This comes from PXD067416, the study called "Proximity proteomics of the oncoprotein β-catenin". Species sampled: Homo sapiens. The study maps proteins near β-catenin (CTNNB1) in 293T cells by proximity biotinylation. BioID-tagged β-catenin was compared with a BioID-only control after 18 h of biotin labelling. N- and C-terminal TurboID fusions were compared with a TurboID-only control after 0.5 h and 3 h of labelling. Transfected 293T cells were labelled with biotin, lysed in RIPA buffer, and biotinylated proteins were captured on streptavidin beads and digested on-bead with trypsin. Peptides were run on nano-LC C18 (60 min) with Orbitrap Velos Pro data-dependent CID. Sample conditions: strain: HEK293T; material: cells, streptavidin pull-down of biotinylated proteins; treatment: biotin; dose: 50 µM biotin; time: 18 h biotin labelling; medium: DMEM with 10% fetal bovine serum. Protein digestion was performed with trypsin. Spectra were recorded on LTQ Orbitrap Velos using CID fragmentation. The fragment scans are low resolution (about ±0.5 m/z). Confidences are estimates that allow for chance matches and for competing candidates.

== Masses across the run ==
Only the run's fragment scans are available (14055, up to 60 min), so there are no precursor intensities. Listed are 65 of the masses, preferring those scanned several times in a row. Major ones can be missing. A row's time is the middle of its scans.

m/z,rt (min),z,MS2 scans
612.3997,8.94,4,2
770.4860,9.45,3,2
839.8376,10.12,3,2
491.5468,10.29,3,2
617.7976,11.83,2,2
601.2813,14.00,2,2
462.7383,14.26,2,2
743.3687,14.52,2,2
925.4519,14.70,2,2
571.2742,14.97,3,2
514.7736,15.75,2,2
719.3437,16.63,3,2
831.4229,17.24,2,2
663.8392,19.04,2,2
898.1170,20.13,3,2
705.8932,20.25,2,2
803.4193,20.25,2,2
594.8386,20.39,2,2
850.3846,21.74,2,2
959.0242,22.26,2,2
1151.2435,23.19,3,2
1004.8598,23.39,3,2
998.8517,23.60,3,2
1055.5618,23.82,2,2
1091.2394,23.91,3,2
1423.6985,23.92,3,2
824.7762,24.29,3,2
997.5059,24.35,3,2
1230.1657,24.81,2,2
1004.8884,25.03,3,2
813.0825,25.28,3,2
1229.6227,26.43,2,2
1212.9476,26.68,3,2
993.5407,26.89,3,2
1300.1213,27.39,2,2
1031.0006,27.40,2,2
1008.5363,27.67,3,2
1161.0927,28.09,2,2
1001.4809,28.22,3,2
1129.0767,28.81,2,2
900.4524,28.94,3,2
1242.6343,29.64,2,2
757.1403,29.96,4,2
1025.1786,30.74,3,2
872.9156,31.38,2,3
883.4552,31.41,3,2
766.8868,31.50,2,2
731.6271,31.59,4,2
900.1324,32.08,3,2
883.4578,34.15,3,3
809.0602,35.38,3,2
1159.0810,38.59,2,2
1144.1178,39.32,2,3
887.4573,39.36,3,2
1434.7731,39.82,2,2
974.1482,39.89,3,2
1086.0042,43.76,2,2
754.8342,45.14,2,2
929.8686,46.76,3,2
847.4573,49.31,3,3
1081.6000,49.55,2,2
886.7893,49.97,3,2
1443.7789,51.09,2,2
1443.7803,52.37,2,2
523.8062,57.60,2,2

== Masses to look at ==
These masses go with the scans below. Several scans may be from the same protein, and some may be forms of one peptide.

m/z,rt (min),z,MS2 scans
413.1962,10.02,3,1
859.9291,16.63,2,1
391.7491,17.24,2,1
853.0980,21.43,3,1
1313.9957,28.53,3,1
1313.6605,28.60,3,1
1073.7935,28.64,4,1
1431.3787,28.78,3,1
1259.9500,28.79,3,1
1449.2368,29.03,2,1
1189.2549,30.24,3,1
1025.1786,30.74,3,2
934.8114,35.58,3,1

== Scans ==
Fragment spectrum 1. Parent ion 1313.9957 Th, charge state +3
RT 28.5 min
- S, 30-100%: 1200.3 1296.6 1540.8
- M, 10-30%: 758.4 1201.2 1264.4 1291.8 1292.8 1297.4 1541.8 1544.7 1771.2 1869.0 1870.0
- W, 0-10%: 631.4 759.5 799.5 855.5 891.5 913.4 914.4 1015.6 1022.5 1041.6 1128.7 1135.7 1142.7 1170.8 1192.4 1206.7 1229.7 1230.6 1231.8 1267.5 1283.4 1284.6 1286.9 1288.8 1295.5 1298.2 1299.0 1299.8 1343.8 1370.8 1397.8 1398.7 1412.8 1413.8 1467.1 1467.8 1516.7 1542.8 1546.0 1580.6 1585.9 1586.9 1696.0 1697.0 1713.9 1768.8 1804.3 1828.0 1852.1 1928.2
Proposed peptide: AIDVPGQVQVYELQPSN[Deamidated]LEADQPLQAIMEMGAVAADK 45%; or AIDVPGQVQVYELQ[Deamidated]PSNLEADQPLQAIMEMGAVAADK 20%; or AIDVPGQVQVYELQPSNLEADQ[Deamidated]PLQAIMEMGAVAADK 5%; or AIDVPGQVQVYELQPSNLEADQPLQAIMEMGAVAADK with an M+1 precursor 5%; or anything else 25%
Source protein: BAG family molecular chaperone regulator 3 (BAG3, O95817)
Peak assignments, assuming the first:
631.4 y7
1022.5 y10
1041.6 b19 2+
1135.7 y11
1170.8 b11
1200.3 y23 2+
1206.7 y12
1264.4 y24 2+
1299.8 b12
1412.8 b13
1413.8 b13 M+1
1540.8 b14
1541.8 b14 M+1
1544.7 y15

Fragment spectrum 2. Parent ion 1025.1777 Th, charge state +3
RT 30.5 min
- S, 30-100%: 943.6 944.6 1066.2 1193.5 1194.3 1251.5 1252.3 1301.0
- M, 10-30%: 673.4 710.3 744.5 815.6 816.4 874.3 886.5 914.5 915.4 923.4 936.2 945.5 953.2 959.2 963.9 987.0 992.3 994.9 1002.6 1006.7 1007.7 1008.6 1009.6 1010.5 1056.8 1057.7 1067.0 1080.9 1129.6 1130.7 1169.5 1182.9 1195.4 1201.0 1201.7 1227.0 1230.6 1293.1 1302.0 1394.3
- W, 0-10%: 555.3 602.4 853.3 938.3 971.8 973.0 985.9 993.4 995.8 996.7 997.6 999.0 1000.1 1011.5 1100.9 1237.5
Proposed peptide: GTEWVDPEDPTVIAENELLGAAAAIEAAAK plus a sodium ion in place of a proton (+21.982 Da), site not determined 40%; or anything else 60%
Source protein: Talin-1 (TLN1, Q9Y490), if the peptide is right
Peak assignments:
555.3 b5-H2O
602.4 y6
673.4 y7
744.5 y8
815.6 y9
816.4 y9 M+1
886.5 y10
943.6 y11
944.6 y11 M+1
953.2 b17 2+
1009.6 b18 2+
1056.8 y12
1066.2 b19 2+
1080.9 y22 2+
1193.5 y24 2+
1251.5 y25 2+
1293.1 b25 2+
1301.0 y26 2+

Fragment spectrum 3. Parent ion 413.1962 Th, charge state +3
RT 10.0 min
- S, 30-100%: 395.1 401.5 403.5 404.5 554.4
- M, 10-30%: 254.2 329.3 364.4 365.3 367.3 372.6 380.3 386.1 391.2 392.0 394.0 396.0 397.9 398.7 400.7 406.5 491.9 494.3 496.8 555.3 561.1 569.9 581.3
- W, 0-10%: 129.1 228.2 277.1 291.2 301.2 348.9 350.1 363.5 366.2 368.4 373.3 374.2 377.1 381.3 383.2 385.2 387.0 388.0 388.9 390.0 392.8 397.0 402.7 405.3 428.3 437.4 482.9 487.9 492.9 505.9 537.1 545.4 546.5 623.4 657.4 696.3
Proposed peptide: VKADQDSEAM[Oxidation]K 99%
Source protein: Talin-1 (TLN1, Q9Y490)
Peak assignments:
129.1 y1-H2O
228.2 b2
291.2 y5 2+
329.3 b6 2+
348.9 y6 2+
365.3 y3
372.6 b7 2+
437.4 b8 2+
494.3 y4
505.9 y9 2+
546.5 b10 2+
569.9 y10 2+
581.3 y5
657.4 b6
696.3 y6

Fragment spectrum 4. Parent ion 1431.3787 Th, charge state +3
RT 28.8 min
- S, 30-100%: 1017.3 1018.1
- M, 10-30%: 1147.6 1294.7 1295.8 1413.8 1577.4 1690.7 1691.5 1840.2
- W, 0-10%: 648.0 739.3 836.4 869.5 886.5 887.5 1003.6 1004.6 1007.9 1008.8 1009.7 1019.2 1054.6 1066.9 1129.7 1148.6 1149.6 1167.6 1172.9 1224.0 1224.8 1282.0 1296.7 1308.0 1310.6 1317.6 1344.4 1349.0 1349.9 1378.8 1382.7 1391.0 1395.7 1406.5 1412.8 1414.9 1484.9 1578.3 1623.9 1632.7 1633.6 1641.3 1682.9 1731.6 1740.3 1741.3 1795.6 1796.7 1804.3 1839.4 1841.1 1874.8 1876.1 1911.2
Proposed peptide: no reliable match

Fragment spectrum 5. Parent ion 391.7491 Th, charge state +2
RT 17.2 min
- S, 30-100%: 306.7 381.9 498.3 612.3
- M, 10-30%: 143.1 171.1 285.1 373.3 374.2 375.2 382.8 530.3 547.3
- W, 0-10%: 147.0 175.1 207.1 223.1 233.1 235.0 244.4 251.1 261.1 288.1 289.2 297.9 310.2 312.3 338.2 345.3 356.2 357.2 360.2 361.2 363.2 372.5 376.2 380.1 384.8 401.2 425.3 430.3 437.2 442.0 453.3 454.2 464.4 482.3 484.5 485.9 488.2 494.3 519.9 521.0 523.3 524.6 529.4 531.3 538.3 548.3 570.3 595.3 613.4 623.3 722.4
Proposed peptide: AVNPLLR 99%
Source protein: Ran GTPase-activating protein 1 (RANGAP1, P46060)
Peak assignments:
143.1 a2
171.1 b2
175.1 y1
285.1 b3
288.1 y2
306.7 y5 2+
401.2 y3
498.3 y4
595.3 y5-NH3
612.3 y5
613.4 y5 M+1

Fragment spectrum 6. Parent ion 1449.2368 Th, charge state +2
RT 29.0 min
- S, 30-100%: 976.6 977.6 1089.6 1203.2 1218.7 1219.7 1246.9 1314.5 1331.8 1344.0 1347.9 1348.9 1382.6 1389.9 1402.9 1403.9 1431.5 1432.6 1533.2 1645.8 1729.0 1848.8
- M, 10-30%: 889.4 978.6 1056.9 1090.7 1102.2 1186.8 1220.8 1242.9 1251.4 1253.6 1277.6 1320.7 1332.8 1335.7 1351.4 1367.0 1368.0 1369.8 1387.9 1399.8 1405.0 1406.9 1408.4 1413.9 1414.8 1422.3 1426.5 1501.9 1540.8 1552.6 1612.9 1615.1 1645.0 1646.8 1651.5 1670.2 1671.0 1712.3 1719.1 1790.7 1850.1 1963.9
Proposed peptide: LVDISYGGEN[Deamidated]GFNQAIELSTEVLSNVK 75%; or anything else 25%
Source protein: Eukaryotic peptide chain release factor subunit 1 (ETF1, P62495), if the peptide is right
Peak assignments:
889.4 y8
976.6 y9
977.6 y9 M+1
1089.6 y10
1090.7 y10 M+1
1218.7 y11
1219.7 y11 M+1
1253.6 b12
1331.8 y12
1332.8 y12 M+1
1402.9 y13
1645.0 y15
1848.8 y17
1963.9 y18

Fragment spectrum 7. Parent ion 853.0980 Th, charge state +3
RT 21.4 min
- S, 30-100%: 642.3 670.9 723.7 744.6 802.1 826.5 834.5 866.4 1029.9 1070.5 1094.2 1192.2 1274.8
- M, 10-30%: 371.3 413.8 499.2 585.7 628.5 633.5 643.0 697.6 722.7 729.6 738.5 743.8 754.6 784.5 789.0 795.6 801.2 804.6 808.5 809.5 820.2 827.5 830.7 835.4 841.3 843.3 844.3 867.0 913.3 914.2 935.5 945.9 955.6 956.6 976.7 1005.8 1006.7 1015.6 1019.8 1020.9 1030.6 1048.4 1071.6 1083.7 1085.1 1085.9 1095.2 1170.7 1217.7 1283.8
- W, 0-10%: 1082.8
Proposed peptide: VLRPPGGGSN[Deamidated]FSLGFDEPTEQPVR 80%; or anything else 20%
Source protein: Jupiter microtubule associated homolog 1 (JPT1, Q9UK76), if the peptide is right
Peak assignments:
371.3 y3
499.2 y4
628.5 y5
642.3 b13 2+
670.9 b14 2+
729.6 y6
744.6 b15 2+
802.1 b16 2+
808.5 y7-H2O
826.5 y7
827.5 y7 M+1
866.4 b17 2+
955.6 y8
956.6 y8 M+1
1029.9 b20 2+
1070.5 y9
1071.6 y9 M+1
1083.7 b11
1094.2 b21 2+
1170.7 b12
1192.2 b23 2+
1217.7 y10
1274.8 y11
1283.8 b13

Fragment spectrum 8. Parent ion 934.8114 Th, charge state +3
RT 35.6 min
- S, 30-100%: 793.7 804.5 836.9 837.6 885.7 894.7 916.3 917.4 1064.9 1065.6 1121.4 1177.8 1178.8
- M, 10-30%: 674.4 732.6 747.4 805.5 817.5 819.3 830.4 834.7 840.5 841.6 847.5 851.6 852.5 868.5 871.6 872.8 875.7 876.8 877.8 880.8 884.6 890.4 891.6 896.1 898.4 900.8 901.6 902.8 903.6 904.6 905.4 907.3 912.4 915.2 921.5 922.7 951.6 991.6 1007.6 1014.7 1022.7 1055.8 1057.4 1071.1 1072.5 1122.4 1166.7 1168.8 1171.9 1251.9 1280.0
Proposed peptide: DGAGFLINLIDSPGHVDFSSEVTAALR with an M+1 precursor 55%; or DGAGFLIN[Deamidated]LIDSPGHVDFSSEVTAALR 5%; or anything else 40%
A deamidated peptide is hard to tell from a heavier isotope of the unmodified one.
Source protein: Elongation factor 2 (EEF2, P13639), if the peptide is right
Peak assignments, assuming the first:
674.4 b7
793.7 y15 2+
836.9 y16 2+
894.7 y17 2+
901.6 b9
1007.6 y19 2+
1014.7 b10
1064.9 y20 2+
1121.4 y21 2+
1177.8 y22 2+
1280.0 y24 2+

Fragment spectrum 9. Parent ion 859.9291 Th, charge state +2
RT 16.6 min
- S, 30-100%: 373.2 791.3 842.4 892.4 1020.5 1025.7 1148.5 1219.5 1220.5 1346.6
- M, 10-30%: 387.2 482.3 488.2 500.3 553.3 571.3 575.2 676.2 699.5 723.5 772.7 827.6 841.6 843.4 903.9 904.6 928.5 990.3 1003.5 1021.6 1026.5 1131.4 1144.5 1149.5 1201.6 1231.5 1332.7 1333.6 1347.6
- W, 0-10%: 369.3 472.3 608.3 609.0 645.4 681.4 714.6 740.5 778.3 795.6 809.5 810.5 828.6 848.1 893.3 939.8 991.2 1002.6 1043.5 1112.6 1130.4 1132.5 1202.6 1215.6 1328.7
Proposed peptide: SSVLIAQQTDTSDPEK 99%
Source protein: Ran GTPase-activating protein 1 (RANGAP1, P46060)
Peak assignments:
369.3 b4-H2O
373.2 y3
387.2 b4
472.3 a5
482.3 b5-H2O
488.2 y4
500.3 b5
553.3 b6-H2O
571.3 b6
575.2 y5
676.2 y6
681.4 b7-H2O
699.5 b7
714.6 y13-H2O 2+
723.5 y13 2+
791.3 y7
809.5 b8-H2O
827.6 b8
828.6 b8 M+1
892.4 y8
893.3 y8 M+1
928.5 b9
1020.5 y9
1021.6 y9 M+1
1043.5 b10
1130.4 y10-H2O
1144.5 b11
1148.5 y10
1149.5 y10 M+1
1219.5 y11
1220.5 y11 M+1
1231.5 b12
1328.7 b13-H2O
1332.7 y12
1333.6 y12 M+1
1346.6 b13
1347.6 b13 M+1

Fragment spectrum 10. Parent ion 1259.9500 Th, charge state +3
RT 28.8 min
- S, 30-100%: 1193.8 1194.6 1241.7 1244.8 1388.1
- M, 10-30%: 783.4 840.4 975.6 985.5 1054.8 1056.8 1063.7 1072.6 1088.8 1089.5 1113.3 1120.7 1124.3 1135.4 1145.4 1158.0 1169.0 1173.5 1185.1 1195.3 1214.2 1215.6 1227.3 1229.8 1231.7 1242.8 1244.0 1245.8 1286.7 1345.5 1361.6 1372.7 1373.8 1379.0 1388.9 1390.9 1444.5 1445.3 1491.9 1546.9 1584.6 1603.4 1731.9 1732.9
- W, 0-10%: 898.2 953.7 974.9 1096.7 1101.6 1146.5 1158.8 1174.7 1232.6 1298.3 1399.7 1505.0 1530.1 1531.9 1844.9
Proposed peptide: VDDEILGFISEATPLGGIQAASTESCNQQLDLALCR 90%
Source protein: Lamina-associated polypeptide 2, isoform alpha (TMPO, P42166)
Peak assignments:
1089.5 b10 or y21 2+
1173.5 y10
1174.7 y10 M+1
1244.8 y24 2+
1372.7 b13-H2O
1390.9 b13

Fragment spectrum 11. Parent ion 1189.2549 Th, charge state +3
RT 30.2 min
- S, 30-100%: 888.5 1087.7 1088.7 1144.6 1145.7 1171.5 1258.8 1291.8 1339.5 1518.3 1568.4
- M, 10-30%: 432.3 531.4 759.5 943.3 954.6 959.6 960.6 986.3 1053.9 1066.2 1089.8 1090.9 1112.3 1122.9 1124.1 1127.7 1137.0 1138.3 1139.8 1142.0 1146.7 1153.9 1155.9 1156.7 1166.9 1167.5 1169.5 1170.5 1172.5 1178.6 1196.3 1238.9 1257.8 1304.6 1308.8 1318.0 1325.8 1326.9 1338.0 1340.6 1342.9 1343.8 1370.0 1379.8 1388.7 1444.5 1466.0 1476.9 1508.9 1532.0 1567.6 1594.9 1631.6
Proposed peptide: ASGATILSTLAN[Deamidated]LEGEETFEAAMLGQAEEVVQER 70%; or ASGATILSTLANLEGEETFEAAMLGQAEEVVQER with an M+1 precursor 10%; or anything else 20%
Source protein: T-complex protein 1 subunit alpha (TCP1, P17987), if the peptide is right
Peak assignments, assuming the first:
432.3 y3
531.4 y4
759.5 y6
888.5 y7
959.6 y8
960.6 y8 M+1
1087.7 y9
1088.7 y9 M+1
1112.3 y20 2+
1144.6 y10
1145.7 y10 M+1
1257.8 y11
1339.5 b27 2+
1388.7 y12
1476.9 y27 2+
1518.3 b30 2+

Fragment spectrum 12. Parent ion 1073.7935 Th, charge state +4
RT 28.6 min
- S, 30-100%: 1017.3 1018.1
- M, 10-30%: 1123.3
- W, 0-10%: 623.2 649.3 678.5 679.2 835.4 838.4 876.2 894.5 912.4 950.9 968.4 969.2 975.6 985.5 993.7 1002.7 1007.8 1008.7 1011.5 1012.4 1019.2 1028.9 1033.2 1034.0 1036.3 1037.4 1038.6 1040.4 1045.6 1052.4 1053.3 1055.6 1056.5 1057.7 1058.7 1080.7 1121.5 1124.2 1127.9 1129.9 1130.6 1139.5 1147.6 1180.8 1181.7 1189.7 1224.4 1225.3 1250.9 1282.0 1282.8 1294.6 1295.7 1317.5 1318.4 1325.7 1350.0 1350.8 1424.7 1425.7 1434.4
Proposed peptide: GSTPEAAAQVVQWVSFADSDIVPPASTWVFPTLGIMHHNK with an M+1 precursor 80%; or anything else 20%
Source protein: Elongation factor 1-gamma (EEF1G, P26641), if the peptide is right
Peak assignments:
912.4 b10
1011.5 b11
1017.3 y18 2+
1123.3 y20 2+
1139.5 b12
1147.6 y10
1294.6 y11
1295.7 y11 M+1
1325.7 b13
1424.7 b14
1425.7 b14 M+1

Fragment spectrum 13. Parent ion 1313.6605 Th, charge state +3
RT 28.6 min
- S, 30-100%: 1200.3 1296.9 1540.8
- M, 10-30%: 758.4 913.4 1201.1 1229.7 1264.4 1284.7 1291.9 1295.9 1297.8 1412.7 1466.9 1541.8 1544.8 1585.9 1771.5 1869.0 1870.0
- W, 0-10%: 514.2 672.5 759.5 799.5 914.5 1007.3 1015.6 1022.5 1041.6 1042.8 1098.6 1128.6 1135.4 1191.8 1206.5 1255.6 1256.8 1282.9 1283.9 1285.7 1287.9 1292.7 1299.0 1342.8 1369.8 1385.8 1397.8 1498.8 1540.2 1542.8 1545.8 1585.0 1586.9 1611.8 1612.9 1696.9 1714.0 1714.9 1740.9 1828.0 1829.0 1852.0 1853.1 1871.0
Proposed peptide: AIDVPGQVQVYELQPSNLEADQPLQAIMEMGAVAADK 60%; or anything else 40%
Source protein: BAG family molecular chaperone regulator 3 (BAG3, O95817), if the peptide is right
Peak assignments:
1022.5 y10
1135.4 y11
1200.3 y23 2+
1206.5 y12
1264.4 y24 2+
1412.7 b13
1466.9 y27 2+
1540.8 b14
1541.8 b14 M+1
1544.8 y15
1545.8 y15 M+1
1696.9 a16
1869.0 y35-H2O 2+

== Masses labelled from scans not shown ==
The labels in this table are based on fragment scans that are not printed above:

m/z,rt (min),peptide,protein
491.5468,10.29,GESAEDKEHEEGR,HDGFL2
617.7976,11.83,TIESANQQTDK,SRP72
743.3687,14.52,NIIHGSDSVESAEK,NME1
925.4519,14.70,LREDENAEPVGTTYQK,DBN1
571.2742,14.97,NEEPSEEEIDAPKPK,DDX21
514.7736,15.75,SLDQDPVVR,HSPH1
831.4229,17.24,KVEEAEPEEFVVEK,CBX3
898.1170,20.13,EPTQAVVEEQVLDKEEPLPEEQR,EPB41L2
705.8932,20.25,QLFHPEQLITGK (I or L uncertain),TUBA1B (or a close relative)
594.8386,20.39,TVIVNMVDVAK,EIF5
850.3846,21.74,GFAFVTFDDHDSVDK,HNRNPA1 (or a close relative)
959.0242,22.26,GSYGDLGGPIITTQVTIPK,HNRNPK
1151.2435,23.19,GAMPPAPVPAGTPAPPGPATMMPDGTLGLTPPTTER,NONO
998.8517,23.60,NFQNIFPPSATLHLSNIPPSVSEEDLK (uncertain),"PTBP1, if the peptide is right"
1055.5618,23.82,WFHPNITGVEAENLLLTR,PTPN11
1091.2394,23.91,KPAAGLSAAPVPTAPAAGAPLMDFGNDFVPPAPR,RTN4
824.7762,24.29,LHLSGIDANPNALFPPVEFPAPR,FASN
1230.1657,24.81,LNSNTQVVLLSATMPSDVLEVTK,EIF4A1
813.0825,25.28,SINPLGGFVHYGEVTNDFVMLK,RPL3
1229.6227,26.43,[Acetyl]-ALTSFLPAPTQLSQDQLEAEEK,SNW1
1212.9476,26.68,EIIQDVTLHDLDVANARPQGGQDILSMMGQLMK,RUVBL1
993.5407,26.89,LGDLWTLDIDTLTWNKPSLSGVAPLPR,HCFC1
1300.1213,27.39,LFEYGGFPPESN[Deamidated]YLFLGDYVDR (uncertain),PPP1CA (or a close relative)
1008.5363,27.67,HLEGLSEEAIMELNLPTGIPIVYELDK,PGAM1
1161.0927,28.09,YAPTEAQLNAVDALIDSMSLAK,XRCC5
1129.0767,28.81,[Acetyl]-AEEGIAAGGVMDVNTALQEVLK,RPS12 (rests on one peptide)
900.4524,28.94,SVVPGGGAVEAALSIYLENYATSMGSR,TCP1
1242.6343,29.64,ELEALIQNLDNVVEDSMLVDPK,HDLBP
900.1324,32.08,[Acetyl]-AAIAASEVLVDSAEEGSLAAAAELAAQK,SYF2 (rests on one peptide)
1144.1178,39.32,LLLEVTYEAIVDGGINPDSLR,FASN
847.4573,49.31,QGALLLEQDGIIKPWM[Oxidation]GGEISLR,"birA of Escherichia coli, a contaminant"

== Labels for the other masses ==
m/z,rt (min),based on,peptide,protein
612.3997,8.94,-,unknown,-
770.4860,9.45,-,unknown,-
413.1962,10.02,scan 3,VKADQDSEAM[Oxidation]K,TLN1
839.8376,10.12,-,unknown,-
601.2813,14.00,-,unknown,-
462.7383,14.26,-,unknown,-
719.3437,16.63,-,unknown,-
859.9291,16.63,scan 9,SSVLIAQQTDTSDPEK,RANGAP1
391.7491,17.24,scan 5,AVNPLLR,RANGAP1
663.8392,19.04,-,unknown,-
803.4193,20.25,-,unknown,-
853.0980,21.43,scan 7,VLRPPGGGSN[Deamidated]FSLGFDEPTEQPVR (uncertain),"JPT1, if the peptide is right"
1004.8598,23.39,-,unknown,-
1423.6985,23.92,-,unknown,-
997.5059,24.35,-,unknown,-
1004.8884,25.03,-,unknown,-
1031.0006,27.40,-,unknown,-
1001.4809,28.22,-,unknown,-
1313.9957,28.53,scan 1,AIDVPGQVQVYELQPSN[Deamidated]LEADQPLQAIMEMGAVAADK (modification uncertain),BAG3
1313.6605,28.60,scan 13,AIDVPGQVQVYELQPSNLEADQPLQAIMEMGAVAADK (uncertain),"BAG3, if the peptide is right"
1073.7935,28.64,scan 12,GSTPEAAAQVVQWVSFADSDIVPPASTWVFPTLGIMHHNK with an M+1 precursor (uncertain),"EEF1G, if the peptide is right"
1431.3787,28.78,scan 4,unknown,-
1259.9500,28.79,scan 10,VDDEILGFISEATPLGGIQAASTESCNQQLDLALCR,TMPO
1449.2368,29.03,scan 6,LVDISYGGEN[Deamidated]GFNQAIELSTEVLSNVK (uncertain),"ETF1, if the peptide is right"
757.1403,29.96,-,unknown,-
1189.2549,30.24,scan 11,ASGATILSTLAN[Deamidated]LEGEETFEAAMLGQAEEVVQER (uncertain),"TCP1, if the peptide is right"
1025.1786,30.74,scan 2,"GTEWVDPEDPTVIAENELLGAAAAIEAAAK and a sodium ion in place of a proton (+21.982 Da), position not fixed by the fragments (only a guess)","TLN1, if the peptide is right"
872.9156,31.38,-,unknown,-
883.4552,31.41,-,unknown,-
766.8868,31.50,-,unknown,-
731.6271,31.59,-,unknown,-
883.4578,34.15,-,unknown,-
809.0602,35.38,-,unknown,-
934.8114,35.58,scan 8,DGAGFLINLIDSPGHVDFSSEVTAALR with an M+1 precursor (uncertain),"EEF2, if the peptide is right"
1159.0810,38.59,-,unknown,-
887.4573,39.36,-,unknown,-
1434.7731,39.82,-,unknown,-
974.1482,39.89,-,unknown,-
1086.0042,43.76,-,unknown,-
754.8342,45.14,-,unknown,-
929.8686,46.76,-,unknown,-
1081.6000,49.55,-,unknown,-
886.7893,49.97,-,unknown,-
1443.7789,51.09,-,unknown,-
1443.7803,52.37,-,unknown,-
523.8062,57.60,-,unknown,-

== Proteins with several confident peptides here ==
- Scans 5 and 9: 2 peptides of Ran GTPase-activating protein 1 (RANGAP1, P46060). These scans cover residues 233-239 and 453-468 of its 587 residues.